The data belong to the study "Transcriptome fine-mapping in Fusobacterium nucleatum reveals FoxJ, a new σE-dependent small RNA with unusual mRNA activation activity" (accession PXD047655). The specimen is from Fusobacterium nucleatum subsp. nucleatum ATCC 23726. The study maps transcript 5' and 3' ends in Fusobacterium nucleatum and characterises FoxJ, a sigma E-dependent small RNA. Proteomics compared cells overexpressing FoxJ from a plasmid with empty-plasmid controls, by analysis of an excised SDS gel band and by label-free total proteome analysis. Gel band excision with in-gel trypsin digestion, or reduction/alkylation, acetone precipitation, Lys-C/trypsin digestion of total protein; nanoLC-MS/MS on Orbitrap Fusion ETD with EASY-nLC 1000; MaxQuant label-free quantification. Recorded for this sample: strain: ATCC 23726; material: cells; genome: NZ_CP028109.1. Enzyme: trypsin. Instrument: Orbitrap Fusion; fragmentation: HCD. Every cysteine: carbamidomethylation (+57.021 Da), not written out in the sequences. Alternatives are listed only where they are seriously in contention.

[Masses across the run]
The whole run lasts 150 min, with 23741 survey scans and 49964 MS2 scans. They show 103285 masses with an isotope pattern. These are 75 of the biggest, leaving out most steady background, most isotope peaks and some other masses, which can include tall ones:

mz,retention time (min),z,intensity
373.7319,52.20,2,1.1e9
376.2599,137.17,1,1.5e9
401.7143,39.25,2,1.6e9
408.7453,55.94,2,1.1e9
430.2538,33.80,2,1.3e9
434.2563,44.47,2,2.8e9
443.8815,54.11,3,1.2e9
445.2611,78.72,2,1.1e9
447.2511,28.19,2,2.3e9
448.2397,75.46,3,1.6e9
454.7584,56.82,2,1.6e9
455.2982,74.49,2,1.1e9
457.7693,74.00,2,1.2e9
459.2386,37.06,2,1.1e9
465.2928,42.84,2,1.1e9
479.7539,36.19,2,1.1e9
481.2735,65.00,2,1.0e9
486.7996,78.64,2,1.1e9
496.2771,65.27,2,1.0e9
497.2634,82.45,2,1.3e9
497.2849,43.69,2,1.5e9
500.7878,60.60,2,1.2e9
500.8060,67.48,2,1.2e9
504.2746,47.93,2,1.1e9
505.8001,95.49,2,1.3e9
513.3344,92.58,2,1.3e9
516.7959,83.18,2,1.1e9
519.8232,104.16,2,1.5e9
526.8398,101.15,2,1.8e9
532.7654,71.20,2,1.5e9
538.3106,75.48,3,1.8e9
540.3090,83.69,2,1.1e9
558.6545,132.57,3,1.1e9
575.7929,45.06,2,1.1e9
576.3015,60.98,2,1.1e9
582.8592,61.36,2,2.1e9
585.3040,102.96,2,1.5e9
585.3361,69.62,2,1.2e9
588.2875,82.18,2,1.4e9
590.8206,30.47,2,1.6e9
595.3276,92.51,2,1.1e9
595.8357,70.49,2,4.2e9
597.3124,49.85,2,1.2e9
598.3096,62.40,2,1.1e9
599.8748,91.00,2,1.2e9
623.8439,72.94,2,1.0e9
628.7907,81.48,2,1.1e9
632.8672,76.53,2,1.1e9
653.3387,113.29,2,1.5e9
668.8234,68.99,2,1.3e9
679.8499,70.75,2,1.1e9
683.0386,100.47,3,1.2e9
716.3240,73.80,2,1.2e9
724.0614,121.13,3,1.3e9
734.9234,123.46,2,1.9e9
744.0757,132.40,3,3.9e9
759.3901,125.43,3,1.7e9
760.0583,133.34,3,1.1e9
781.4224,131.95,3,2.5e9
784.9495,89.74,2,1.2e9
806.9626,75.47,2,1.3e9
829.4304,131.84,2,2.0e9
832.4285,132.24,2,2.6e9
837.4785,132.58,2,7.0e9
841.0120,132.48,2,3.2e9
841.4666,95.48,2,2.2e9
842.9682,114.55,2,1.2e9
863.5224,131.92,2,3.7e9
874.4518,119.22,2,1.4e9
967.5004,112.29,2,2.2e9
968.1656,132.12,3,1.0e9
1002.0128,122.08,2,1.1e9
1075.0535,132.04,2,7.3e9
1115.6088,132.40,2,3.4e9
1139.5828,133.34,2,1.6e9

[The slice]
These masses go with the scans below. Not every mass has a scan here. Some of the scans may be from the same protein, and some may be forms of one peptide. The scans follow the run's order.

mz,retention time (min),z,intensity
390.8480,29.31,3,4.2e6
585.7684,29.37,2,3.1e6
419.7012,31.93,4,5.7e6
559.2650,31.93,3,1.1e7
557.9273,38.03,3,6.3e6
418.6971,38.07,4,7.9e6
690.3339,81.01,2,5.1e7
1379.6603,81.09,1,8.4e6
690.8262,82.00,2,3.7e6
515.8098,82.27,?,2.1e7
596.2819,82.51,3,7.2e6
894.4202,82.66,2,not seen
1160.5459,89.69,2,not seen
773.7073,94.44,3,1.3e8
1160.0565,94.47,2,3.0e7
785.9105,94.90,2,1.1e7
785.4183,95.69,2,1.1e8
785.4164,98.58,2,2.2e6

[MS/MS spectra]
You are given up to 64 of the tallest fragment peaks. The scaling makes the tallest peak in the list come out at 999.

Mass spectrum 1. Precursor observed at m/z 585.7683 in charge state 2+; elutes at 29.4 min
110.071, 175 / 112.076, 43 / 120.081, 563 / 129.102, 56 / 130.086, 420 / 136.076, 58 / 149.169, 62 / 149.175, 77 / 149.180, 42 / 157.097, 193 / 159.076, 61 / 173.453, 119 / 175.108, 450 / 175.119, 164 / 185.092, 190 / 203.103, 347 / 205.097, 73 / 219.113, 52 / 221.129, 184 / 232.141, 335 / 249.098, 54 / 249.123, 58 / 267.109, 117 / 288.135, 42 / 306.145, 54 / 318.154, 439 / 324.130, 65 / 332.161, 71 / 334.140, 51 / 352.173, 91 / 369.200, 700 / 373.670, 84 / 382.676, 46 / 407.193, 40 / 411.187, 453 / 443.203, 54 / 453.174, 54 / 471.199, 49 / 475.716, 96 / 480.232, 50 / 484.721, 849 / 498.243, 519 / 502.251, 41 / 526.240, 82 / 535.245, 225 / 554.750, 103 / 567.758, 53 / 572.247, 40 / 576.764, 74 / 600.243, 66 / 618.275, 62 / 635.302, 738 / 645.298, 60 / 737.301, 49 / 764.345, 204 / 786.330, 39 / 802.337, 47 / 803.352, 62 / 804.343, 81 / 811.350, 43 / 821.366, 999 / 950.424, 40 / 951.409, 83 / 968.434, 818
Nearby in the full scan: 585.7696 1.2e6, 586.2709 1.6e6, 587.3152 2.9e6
Peptide call: TTFGEHEHGR (0.99)
Explained peaks:
110.071	imm. H
120.081	imm. F
175.108	a2
175.119	y1
185.092	b2-18
203.103	b2
205.097	FG internal
221.129	TF-28 internal
232.141	y2
249.098	EH-18 internal
249.123	TF internal
267.109	EH internal
288.135	TFG-18 internal
306.145	TFG internal
318.154	y5(2+)
324.130	GEH internal
332.161	b3-18
334.140	FGE internal
352.173	y3-17
369.200	y3
373.670	y6-18(2+)
382.676	y6(2+)
407.193	b4
411.187	y7(2+)
453.174	GEHE internal
471.199	FGEH internal
475.716	y8-18(2+)
480.232	y4-18
484.721	y8(2+)
498.243	y4
526.240	y9-18(2+)
535.245	y9(2+)
576.764	precursor-18(2+)
618.275	y5-17
635.302	y5
764.345	y6
802.337	b7
803.352	y7-18
804.343	y7-17
821.366	y7
950.424	y8-18
951.409	y8-17
968.434	y8

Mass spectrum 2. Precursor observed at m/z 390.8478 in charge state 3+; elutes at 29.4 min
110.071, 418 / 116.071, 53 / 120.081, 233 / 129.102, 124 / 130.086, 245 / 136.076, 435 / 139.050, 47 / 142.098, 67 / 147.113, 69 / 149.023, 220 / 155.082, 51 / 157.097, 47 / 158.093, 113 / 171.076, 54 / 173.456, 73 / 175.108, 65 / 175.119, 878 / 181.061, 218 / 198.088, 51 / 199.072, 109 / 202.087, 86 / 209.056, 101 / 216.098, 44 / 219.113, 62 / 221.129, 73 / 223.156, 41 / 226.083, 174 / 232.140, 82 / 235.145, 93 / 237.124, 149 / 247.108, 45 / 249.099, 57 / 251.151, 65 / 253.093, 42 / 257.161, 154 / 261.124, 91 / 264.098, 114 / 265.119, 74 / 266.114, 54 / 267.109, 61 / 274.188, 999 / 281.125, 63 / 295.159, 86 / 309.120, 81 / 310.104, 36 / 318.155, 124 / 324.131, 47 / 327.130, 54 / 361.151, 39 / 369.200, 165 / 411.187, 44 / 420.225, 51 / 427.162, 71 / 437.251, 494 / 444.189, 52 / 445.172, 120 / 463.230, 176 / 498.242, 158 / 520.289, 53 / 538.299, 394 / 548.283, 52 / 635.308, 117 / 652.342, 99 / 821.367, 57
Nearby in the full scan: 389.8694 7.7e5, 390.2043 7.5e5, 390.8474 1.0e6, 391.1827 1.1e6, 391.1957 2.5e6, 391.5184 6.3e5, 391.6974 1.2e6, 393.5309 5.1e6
The same neutral mass as scan 1, at another charge and at about the same time. Shared peaks include that scan's y1, y2, y3, y4, y5, y5(2+), y7 and y7(2+).
Peptide call: TTFGEHEHGR (0.99)
Explained peaks:
110.071	imm. H
120.081	imm. F
158.093	y1-17
175.108	a2
175.119	y1
232.140	y2
318.155	y5(2+)
324.131	GEH internal
369.200	y3
411.187	y7(2+)
498.242	y4
635.308	y5
821.367	y7

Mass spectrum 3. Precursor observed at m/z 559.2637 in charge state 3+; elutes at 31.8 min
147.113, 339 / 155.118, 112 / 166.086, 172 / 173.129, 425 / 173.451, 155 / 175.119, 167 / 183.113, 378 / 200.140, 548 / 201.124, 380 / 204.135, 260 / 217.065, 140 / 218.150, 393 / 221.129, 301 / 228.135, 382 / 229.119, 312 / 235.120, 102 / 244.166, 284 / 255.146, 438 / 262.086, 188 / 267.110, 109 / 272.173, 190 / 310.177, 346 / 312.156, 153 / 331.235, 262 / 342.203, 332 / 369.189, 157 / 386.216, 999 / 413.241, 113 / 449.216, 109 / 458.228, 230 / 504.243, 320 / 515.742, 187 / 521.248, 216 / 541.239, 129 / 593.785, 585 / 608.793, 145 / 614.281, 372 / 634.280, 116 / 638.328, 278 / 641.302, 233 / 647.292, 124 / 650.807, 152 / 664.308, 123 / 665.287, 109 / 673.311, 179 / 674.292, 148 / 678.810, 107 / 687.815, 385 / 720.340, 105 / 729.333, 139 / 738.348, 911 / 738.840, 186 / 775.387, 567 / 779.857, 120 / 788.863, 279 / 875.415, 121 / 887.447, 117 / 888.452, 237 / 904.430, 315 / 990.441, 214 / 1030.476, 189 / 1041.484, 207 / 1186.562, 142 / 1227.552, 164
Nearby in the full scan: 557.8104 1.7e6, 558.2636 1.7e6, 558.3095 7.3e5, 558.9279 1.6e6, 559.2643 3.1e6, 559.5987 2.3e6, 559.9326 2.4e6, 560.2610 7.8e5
Peptide call: VTTFGEHEHGRDYK (0.99)
Explained peaks:
147.113	y1
173.129	a2
183.113	b2-18
201.124	b2
310.177	y2
521.248	y8(2+)
614.281	y10(2+)
638.328	y5
678.810	y11-18(2+)
687.815	y11(2+)
729.333	y12-18(2+)
775.387	y6
779.857	y13-18(2+)
788.863	y13(2+)
904.430	y7
1041.484	y8
1227.552	y10
Looks chimeric with: GAVM(+15.99)NPVDHPHGGGEGK [z=3] - y2 204.135, b3 228.135, y6 504.243, y7 641.302, y9 875.415, y10 990.441, y12 1186.562

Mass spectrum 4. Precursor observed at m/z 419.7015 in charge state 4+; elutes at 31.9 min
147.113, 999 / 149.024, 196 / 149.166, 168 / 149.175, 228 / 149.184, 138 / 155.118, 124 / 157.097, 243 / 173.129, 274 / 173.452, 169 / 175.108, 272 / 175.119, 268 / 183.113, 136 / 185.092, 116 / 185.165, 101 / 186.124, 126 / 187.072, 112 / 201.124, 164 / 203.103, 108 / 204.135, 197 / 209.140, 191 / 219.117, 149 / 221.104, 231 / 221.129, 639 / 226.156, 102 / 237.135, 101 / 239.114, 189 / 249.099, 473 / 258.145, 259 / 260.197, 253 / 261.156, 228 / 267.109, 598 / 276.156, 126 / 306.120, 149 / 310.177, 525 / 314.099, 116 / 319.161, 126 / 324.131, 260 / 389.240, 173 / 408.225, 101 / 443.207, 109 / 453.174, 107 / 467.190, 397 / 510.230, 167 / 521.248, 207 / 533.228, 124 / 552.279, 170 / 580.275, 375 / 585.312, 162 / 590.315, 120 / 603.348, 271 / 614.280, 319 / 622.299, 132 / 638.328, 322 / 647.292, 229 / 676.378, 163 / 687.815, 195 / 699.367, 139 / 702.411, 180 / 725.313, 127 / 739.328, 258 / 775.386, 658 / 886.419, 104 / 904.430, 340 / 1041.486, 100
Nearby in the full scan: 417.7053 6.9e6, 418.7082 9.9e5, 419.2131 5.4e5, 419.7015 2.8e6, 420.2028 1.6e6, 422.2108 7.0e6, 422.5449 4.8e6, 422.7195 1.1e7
The same neutral mass as scan 3, in a different charge state and at about the same time. Recurring here: scan 3's y2, y5, y6, y7, y8, y8(2+), y10(2+) and y11(2+).
Peptide call: VTTFGEHEHGRDYK (0.99)
Explained peaks:
147.113	y1
173.129	a2
183.113	b2-18
201.124	b2
306.120	GEH-18 internal
310.177	y2
324.131	GEH internal
453.174	GEHE internal
521.248	y8(2+)
614.280	y10(2+)
638.328	y5
687.815	y11(2+)
775.386	y6
886.419	y7-18
904.430	y7
1041.486	y8

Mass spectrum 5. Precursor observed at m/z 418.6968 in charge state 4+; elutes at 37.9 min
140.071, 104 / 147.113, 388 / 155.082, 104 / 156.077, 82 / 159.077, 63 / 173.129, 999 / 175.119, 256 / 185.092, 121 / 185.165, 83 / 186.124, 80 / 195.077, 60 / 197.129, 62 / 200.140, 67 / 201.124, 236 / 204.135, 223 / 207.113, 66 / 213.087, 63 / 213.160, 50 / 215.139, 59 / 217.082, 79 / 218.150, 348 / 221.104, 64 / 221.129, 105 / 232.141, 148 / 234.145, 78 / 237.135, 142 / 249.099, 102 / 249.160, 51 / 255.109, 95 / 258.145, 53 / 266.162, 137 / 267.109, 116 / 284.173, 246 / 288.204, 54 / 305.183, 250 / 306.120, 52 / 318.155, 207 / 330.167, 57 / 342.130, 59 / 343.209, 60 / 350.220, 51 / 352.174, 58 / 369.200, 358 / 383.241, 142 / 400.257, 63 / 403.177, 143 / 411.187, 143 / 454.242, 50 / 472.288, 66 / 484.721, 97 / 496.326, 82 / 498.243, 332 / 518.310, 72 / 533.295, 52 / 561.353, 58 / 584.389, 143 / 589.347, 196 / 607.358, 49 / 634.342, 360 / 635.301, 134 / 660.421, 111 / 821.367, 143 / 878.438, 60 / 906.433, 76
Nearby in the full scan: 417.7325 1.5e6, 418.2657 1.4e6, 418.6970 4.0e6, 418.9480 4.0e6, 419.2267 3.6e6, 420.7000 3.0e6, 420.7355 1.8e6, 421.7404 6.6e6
Relative to scan 1, the neutral mass is about 501.24 Da heavier. Shared peaks include scan 1's y2, y3, y4, y5, y5(2+), y7, y7(2+) and y8(2+).
Peptide call: MDRVTTFGEHEHGR (0.99)
Explained peaks:
175.119	y1
232.141	y2
318.155	y5(2+)
352.174	y3-17
369.200	y3
403.177	b3
411.187	y7(2+)
484.721	y8(2+)
498.243	y4
635.301	y5
821.367	y7

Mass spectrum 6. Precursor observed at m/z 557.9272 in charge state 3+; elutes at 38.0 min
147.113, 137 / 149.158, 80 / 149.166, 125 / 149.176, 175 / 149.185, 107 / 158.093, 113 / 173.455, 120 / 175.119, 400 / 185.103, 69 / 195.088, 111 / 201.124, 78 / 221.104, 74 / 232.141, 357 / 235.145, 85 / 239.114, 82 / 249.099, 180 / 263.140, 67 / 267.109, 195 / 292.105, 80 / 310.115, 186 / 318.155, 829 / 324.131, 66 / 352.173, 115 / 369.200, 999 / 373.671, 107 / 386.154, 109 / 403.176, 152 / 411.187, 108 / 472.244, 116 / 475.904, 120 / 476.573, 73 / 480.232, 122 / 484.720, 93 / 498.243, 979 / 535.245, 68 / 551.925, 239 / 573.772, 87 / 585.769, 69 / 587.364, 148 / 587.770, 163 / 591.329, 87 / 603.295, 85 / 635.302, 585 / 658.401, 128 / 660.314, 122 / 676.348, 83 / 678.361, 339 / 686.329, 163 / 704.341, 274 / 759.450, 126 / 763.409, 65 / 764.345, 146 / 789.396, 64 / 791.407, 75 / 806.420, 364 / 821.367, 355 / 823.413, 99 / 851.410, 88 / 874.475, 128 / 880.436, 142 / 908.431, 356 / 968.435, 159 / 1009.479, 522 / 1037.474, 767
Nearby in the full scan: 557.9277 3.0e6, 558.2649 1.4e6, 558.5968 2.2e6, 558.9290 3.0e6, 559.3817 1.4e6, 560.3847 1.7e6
The same neutral mass as scan 5, in a different charge state and at about the same time. Recurring here: scan 5's y2, y3, y4, y5, y5(2+), y7, y7(2+) and y8(2+).
Peptide call: MDRVTTFGEHEHGR (0.99)
Explained peaks:
158.093	y1-17
175.119	y1
185.103	y3(2+)
195.088	HG internal
201.124	VT internal
232.141	y2
239.114	EH-28 internal
249.099	EH-18 internal
267.109	EH internal
318.155	y5(2+)
324.131	GEH internal
352.173	y3-17
369.200	y3
373.671	y6-18(2+)
386.154	b3-17
403.176	b3
411.187	y7(2+)
475.904	y12(3+)
480.232	y4-18
484.720	y8(2+)
498.243	y4
535.245	y9(2+)
551.925	precursor-18(3+)
585.769	y10(2+)
587.770	b10(2+)
603.295	b5
635.302	y5
676.348	a6
686.329	b6-18
704.341	b6
764.345	y6
821.367	y7
823.413	a7
851.410	b7
880.436	a8
908.431	b8
968.435	y8
1009.479	a9
1037.474	b9
Looks chimeric with: DGHQSLMATR [z=2] - b3 310.115, y5 591.329, y6 678.361, y7 806.420

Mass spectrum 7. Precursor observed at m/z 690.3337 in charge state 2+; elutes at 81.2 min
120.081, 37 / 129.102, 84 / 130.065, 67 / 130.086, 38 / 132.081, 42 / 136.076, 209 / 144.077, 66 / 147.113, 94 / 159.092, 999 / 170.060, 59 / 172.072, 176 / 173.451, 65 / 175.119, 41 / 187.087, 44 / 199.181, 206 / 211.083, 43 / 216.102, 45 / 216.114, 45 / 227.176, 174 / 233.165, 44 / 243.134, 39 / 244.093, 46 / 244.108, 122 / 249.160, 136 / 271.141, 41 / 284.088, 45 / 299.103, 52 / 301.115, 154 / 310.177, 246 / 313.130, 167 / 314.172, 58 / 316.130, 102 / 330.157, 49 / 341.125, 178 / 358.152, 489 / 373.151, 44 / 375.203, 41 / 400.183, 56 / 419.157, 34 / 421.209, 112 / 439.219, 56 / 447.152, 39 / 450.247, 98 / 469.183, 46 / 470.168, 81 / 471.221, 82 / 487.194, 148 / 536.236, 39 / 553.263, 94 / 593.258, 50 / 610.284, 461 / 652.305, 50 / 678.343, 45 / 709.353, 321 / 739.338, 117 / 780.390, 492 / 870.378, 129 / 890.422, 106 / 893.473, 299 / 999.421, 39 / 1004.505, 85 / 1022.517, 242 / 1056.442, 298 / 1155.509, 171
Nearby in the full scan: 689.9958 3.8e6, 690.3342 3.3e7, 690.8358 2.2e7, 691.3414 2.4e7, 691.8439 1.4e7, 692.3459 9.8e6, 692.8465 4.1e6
Peptide call: NGWEIAVGNEYK (0.99)
Explained peaks:
129.102	y1-18
130.086	y1-17
136.076	imm. Y
144.077	a2
147.113	y1
159.092	imm. W
172.072	b2
216.114	GW-28 internal
243.134	EI internal
244.093	NE internal
244.108	GW internal
271.141	VGN internal
301.115	GNE internal
310.177	y2
314.172	EIA internal
316.130	WE internal
330.157	a3
341.125	b3-17
358.152	b3
373.151	GWE internal
400.183	VGNE internal
421.209	y3-18
439.219	y3
469.183	b4-18
470.168	b4-17
487.194	b4
536.236	y4-17
553.263	y4
593.258	y5-17
610.284	y5
709.353	y6
780.390	y7
893.473	y8
1004.505	y9-18
1022.517	y9

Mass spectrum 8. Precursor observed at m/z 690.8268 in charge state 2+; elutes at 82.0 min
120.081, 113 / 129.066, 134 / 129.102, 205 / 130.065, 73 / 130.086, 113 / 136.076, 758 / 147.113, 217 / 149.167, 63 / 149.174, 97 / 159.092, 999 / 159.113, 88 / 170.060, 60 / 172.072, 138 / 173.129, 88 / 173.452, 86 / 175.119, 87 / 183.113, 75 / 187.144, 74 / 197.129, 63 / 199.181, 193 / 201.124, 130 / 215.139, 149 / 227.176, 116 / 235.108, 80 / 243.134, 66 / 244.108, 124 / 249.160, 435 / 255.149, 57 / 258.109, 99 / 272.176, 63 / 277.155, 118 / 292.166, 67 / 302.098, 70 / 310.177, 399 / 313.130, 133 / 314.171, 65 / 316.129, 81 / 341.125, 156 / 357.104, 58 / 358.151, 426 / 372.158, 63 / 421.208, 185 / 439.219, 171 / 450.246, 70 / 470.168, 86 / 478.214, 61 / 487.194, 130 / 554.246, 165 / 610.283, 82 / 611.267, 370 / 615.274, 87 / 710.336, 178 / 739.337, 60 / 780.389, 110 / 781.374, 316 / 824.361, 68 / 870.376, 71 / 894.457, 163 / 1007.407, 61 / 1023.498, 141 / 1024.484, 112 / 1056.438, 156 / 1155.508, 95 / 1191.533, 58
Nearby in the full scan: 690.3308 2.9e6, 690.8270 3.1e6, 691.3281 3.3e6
Compared with scan 7, this peptide measures about 0.99 Da heavier. Recurring here: scan 7's b2, b3, b4, y1, y2 and y3. Shifted by that mass: scan 7's y4 to 554.246, y5 to 611.267, y6 to 710.336, y7 to 781.374, y8 to 894.457.
Peptide call: NGWEIAVGN(+0.98)EYK (0.99)
Explained peaks:
129.102	y1-18
130.086	y1-17
136.076	imm. Y
147.113	y1
159.092	imm. W
172.072	b2
215.139	EI-28 internal
243.134	EI internal
244.108	GW internal
292.166	y2-18
302.098	GN(+0.98)E internal
310.177	y2
314.171	EIA internal
316.129	WE internal
341.125	b3-17
358.151	b3
421.208	y3-18
439.219	y3
470.168	b4-17
487.194	b4
554.246	y4
611.267	y5
710.336	y6
781.374	y7
894.457	y8
1023.498	y9

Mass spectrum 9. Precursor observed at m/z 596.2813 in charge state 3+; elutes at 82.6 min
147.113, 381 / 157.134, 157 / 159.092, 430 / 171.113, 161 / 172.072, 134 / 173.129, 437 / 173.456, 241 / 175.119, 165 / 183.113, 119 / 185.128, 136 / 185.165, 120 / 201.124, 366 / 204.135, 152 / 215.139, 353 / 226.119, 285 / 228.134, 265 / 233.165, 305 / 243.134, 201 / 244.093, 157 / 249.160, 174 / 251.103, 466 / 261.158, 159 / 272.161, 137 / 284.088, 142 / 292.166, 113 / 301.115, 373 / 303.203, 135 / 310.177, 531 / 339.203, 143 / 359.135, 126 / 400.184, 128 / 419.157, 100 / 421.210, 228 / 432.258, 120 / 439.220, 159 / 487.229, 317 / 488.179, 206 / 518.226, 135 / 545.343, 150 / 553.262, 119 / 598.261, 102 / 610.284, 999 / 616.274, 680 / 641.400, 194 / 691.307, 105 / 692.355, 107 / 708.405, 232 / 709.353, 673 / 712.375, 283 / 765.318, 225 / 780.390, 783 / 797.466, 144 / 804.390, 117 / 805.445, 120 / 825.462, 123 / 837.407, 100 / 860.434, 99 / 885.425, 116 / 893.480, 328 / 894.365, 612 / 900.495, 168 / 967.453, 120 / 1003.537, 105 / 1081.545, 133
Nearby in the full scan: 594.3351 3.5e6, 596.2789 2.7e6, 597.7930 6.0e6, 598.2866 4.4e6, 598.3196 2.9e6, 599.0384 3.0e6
Relative to scan 8, this peptide measures about 406.18 Da heavier. The peaks in common include scan 8's y1, y2 and y3.
Peptide call: DYKN(+0.98)GWEIAVGNEYK (0.90)
Explained peaks:
147.113	y1
159.092	imm. W
228.134	AVG internal
251.103	a2
292.166	y2-18
301.115	GNE internal
310.177	y2
359.135	N(+0.98)GW internal
400.184	VGNE internal
421.210	y3-18
439.220	y3
487.229	KN(+0.98)GW internal
488.179	N(+0.98)GWE internal
553.262	y4
610.284	y5
709.353	y6
765.318	b6
780.390	y7
893.480	y8
894.365	b7

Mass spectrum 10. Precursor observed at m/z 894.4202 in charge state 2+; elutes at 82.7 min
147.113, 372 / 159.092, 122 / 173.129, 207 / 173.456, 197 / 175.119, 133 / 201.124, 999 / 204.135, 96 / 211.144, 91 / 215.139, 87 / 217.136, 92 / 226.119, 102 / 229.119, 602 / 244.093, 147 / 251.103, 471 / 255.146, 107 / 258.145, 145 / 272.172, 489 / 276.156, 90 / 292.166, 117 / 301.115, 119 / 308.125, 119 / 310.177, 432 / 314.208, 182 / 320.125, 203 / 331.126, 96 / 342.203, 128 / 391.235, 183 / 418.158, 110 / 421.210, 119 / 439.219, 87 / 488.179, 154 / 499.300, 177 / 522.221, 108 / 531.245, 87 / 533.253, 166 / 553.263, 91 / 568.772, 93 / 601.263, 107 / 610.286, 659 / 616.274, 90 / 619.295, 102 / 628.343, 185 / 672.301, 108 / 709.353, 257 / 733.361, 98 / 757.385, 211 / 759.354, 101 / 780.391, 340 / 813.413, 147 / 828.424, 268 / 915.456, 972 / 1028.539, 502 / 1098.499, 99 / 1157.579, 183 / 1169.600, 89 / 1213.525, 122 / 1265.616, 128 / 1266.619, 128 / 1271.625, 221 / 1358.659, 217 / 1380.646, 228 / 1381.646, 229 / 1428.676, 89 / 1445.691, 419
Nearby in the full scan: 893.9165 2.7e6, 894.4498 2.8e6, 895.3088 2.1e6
Peptide call: DYKN(+0.98)GWEIAVGNEYK isolated at M+1 (0.90)
Explained peaks:
147.113	y1
159.092	imm. W
251.103	a2
292.166	y2-18
301.115	GNE internal
310.177	y2
421.210	y3-18
439.219	y3
488.179	N(+0.98)GWE internal
522.221	b4
553.263	y4
610.286	y5
709.353	y6
780.391	y7
1265.616	y11
1266.619	y11 13C
1380.646	y12
1381.646	y12 13C

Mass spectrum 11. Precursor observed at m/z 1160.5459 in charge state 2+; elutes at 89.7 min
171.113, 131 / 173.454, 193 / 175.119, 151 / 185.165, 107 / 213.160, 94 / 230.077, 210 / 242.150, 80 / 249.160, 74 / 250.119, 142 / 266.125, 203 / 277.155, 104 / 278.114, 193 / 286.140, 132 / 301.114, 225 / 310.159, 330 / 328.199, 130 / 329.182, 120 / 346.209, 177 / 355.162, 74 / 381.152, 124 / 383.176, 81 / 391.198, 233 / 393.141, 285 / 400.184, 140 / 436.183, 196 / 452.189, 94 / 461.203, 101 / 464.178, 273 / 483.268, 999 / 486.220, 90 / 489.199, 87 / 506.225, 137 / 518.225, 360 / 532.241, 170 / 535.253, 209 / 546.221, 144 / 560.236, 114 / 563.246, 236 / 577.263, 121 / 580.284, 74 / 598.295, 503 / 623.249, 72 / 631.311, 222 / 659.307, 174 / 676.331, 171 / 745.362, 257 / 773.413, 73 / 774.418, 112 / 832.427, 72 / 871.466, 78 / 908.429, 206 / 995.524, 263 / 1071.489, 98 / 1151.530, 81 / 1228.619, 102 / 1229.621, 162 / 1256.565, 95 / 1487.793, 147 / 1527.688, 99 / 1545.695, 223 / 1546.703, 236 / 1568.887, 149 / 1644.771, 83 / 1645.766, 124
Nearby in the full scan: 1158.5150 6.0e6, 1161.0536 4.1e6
Peptide call: VADNYLVSTTANYYFN(+0.98)HQAK (0.99)
Explained peaks:
171.113	b2
286.140	b3
301.114	ADN internal
328.199	y3-18
329.182	y3-17
346.209	y3
381.152	N(+0.98)HQ internal
391.198	NYL internal
393.141	DNY internal
400.184	b4
452.189	N(+0.98)HQA internal
464.178	ADNY internal
483.268	y4
506.225	DNYL internal
535.253	a5
546.221	b5-17
563.246	b5
598.295	y5
659.307	b6-17
676.331	b6
745.362	y6
908.429	y7
1071.489	y8
1256.565	y10
1527.688	y13-18
1545.695	y13
1546.703	y13 13C
1644.771	y14
1645.766	y14 13C

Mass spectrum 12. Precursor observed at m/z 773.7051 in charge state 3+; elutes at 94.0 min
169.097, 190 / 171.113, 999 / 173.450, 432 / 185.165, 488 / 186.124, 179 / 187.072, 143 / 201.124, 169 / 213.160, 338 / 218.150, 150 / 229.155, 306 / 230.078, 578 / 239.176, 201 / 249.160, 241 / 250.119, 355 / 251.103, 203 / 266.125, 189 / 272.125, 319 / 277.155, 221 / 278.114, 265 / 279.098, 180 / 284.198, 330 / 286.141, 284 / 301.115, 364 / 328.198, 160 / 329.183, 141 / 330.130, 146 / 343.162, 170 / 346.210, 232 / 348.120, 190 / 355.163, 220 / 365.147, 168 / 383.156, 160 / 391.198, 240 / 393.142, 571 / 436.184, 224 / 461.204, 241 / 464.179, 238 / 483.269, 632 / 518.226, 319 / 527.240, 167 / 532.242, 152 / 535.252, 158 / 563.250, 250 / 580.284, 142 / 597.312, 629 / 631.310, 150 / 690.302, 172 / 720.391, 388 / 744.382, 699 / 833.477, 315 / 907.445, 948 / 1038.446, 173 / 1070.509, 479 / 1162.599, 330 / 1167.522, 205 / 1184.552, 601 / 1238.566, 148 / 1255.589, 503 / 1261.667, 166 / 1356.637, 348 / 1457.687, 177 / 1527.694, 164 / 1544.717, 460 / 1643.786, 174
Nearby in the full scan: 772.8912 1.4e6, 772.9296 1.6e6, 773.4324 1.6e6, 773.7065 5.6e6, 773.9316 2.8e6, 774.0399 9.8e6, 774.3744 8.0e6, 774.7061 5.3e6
Relative to scan 11, the neutral mass is about 0.98 Da lighter. Recurring here: that scan's b2, b3, b5, y3 and y4. Shifted by that mass: scan 11's y5 to 597.312, y6 to 744.382, y7 to 907.445, y8 to 1070.509, y10 to 1255.589.
Peptide call: VADNYLVSTTANYYFNHQAK (0.99)
Explained peaks:
171.113	b2
185.165	LV-28 internal
187.072	AD internal
201.124	y2-17
213.160	LV internal
218.150	y2
230.078	DN internal
249.160	YL-28 internal
250.119	NY-28 internal
266.125	HQ internal
277.155	YL internal
278.114	NY internal
286.141	b3
301.115	ADN internal
328.198	y3-18
329.183	y3-17
346.210	y3
383.156	b4-17
391.198	NYL internal
393.142	DNY internal
464.179	ADNY internal
483.269	y4
527.240	y8-17(2+)
535.252	a5
563.250	b5
580.284	y5-17
597.312	y5
744.382	y6
907.445	y7
1070.509	y8
1167.522	y9-17
1184.552	y9
1238.566	y10-17
1255.589	y10
1356.637	y11
1457.687	y12
1527.694	y13-17
1544.717	y13
1643.786	y14

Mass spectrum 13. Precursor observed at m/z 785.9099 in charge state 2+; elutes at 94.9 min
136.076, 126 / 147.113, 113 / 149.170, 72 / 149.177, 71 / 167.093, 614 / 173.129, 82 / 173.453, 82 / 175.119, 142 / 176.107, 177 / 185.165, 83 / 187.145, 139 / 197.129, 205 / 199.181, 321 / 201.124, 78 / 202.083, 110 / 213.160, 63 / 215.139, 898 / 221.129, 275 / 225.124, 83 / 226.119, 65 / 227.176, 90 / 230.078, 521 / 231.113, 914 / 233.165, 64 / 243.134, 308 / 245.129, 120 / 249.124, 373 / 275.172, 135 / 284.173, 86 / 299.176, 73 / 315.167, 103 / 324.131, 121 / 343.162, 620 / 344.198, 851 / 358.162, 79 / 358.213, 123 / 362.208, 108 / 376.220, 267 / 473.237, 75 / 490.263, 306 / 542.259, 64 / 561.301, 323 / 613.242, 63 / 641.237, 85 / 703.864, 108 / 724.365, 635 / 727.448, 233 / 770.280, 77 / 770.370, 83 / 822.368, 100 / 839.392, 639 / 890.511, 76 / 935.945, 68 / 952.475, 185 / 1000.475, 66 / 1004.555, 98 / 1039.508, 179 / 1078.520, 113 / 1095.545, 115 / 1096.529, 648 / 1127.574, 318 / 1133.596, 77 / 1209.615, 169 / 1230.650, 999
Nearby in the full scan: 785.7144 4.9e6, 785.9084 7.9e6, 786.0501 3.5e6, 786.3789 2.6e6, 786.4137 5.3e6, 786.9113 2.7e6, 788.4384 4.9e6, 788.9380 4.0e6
Peptide call: FTLIGSINYADTGAK (0.99)
Explained peaks:
136.076	imm. Y
147.113	y1
201.124	y2-17
221.129	a2
231.113	b2-18
249.124	b2
275.172	y3
315.167	SIN internal
344.198	b3-18
358.213	y4-18
362.208	b3
376.220	y4
473.237	y5-18
703.864	y14-17(2+)
822.368	y8-17
839.392	y8
952.475	y9
1039.508	y10
1078.520	y11-18
1096.529	y11
1209.615	y12
Looks chimeric with: NDIVPFIIDEEHK [z=2] - b2 230.078, y2 284.173, b3 343.162, y4 542.259, y6 770.370, y9 1127.574

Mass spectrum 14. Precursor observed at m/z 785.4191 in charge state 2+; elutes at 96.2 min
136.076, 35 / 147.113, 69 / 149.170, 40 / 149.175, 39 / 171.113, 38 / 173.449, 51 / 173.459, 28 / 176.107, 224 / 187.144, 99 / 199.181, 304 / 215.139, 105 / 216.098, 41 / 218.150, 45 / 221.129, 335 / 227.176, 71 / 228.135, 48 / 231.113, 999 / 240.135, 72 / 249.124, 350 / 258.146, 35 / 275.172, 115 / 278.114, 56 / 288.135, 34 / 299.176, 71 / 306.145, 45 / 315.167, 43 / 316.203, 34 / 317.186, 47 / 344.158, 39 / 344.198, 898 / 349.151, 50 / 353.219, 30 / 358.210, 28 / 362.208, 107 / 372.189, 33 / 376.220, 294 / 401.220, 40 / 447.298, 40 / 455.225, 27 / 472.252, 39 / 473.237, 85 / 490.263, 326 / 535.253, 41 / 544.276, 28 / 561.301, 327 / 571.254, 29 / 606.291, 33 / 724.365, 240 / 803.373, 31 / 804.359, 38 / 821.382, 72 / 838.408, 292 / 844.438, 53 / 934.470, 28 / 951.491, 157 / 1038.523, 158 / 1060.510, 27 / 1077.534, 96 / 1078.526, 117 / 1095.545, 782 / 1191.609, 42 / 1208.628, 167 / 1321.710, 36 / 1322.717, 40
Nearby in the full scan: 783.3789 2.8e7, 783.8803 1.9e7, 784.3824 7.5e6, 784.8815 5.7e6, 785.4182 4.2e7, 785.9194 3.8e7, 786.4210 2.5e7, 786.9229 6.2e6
Peptide call: FTLIGSLNYANTGAK (0.99)
Explained peaks:
136.076	imm. Y
147.113	y1
171.113	IG internal
187.144	TL-28 internal
199.181	LI-28 internal
215.139	TL internal
216.098	NT internal
218.150	y2
221.129	a2
227.176	LI internal
228.135	LN internal
231.113	b2-18
249.124	b2
258.146	y3-17
275.172	y3
278.114	NY internal
315.167	SLN internal
344.158	ANTG internal
344.198	b3-18
349.151	NYA internal
358.210	y4-18
362.208	b3
372.189	GSLN internal
376.220	y4
472.252	y5-18
473.237	y5-17
490.263	y5
544.276	y6-17
561.301	y6
724.365	y7
821.382	y8-17
838.408	y8
934.470	y9-17
951.491	y9
1038.523	y10
1077.534	y11-18
1078.526	y11-17
1095.545	y11
1191.609	y12-17
1208.628	y12
1321.710	y13
1322.717	y13 13C

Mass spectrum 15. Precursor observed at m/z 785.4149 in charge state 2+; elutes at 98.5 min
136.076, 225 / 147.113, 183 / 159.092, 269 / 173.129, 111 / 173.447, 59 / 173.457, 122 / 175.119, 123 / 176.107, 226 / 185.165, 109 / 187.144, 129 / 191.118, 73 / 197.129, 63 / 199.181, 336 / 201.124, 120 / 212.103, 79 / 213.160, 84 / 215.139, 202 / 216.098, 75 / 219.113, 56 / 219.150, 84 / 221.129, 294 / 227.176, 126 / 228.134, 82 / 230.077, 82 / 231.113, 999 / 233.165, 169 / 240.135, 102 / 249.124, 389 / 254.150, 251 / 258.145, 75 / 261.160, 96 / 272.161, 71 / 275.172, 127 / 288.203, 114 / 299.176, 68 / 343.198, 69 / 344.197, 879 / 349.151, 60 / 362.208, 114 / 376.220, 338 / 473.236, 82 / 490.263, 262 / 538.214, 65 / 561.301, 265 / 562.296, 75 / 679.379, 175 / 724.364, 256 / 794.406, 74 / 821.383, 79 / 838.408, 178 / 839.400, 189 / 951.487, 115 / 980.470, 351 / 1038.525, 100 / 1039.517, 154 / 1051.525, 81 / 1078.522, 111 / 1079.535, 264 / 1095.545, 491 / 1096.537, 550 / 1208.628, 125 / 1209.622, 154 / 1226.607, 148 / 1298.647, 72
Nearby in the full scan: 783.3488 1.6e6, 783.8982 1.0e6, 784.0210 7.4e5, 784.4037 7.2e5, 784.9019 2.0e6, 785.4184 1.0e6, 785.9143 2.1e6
The same precursor as scan 14, but 2 min later. The peaks in common include that scan's y5, y6, y7, y8, y9, y10, y11 and y12.
Peptide call: FTLIGSLNYANTGAK (0.99)
Explained peaks:
136.076	imm. Y
147.113	y1
187.144	TL-28 internal
197.129	TL-18 internal
199.181	LI-28 internal
201.124	y2-17
215.139	TL internal
216.098	NT internal
221.129	a2
227.176	LI internal
228.134	LN internal
231.113	b2-18
249.124	b2
258.145	y3-17
275.172	y3
344.197	b3-18
349.151	NYA internal
362.208	b3
376.220	y4
473.236	y5-17
490.263	y5
561.301	y6
724.364	y7
821.383	y8-17
838.408	y8
951.487	y9
1038.525	y10
1078.522	y11-17
1095.545	y11
1208.628	y12
1209.622	y12 13C
Looks chimeric with: GTIAFVGEDYVEIR [z=2] - y1 175.119, b3 272.161, y2 288.203, b4 343.198, y5 679.379, y6 794.406, y8 980.470, y9 1079.535, y10 1226.607

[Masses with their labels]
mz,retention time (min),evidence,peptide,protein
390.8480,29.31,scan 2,TTFGEHEHGR,"Outer membrane protein transport protein, Ompp1/FadL/TodX family (D5RA45)"
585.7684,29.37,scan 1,TTFGEHEHGR,"Outer membrane protein transport protein, Ompp1/FadL/TodX family (D5RA45)"
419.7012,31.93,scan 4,VTTFGEHEHGRDYK,"Outer membrane protein transport protein, Ompp1/FadL/TodX family (D5RA45)"
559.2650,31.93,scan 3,VTTFGEHEHGRDYK,"Outer membrane protein transport protein, Ompp1/FadL/TodX family (D5RA45)"
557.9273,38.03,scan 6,MDRVTTFGEHEHGR,"Outer membrane protein transport protein, Ompp1/FadL/TodX family (D5RA45)"
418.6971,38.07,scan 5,MDRVTTFGEHEHGR,"Outer membrane protein transport protein, Ompp1/FadL/TodX family (D5RA45)"
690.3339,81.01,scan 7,NGWEIAVGNEYK,"Outer membrane protein transport protein, Ompp1/FadL/TodX family (D5RA45)"
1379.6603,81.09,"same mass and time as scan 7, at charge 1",NGWEIAVGNEYK,"Outer membrane protein transport protein, Ompp1/FadL/TodX family (D5RA45)"
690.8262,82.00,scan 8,NGWEIAVGN(+0.98)EYK,"Outer membrane protein transport protein, Ompp1/FadL/TodX family (D5RA45)"
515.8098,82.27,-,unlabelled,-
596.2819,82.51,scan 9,DYKN(+0.98)GWEIAVGNEYK,"Outer membrane protein transport protein, Ompp1/FadL/TodX family (D5RA45)"
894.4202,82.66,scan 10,DYKN(+0.98)GWEIAVGNEYK isolated at M+1,"Outer membrane protein transport protein, Ompp1/FadL/TodX family (D5RA45)"
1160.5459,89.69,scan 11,VADNYLVSTTANYYFN(+0.98)HQAK,"Outer membrane protein transport protein, Ompp1/FadL/TodX family (D5RA45)"
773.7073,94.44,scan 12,VADNYLVSTTANYYFNHQAK,"Outer membrane protein transport protein, Ompp1/FadL/TodX family (D5RA45)"
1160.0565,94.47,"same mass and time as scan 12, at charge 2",VADNYLVSTTANYYFNHQAK,"Outer membrane protein transport protein, Ompp1/FadL/TodX family (D5RA45)"
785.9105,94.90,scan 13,FTLIGSINYADTGAK,"Outer membrane protein transport protein, Ompp1/FadL/TodX family (D5RA45) (or a close relative)"
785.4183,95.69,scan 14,FTLIGSLNYANTGAK,"Outer membrane protein transport protein, Ompp1/FadL/TodX family (D5RA45)"
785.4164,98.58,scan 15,FTLIGSLNYANTGAK,"Outer membrane protein transport protein, Ompp1/FadL/TodX family (D5RA45)"

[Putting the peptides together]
- Scans 1, 2, 3, 4, 5, 6, 7, 8, 9, 10, 11, 12, 13, 14 and 15: 8 peptides of Outer membrane protein transport protein, Ompp1/FadL/TodX family (HMPREF0397_0080, D5RA45). These scans cover residues 343-391 and 396-410 of its 483 residues. 1 of the peptides could also come from a close relative.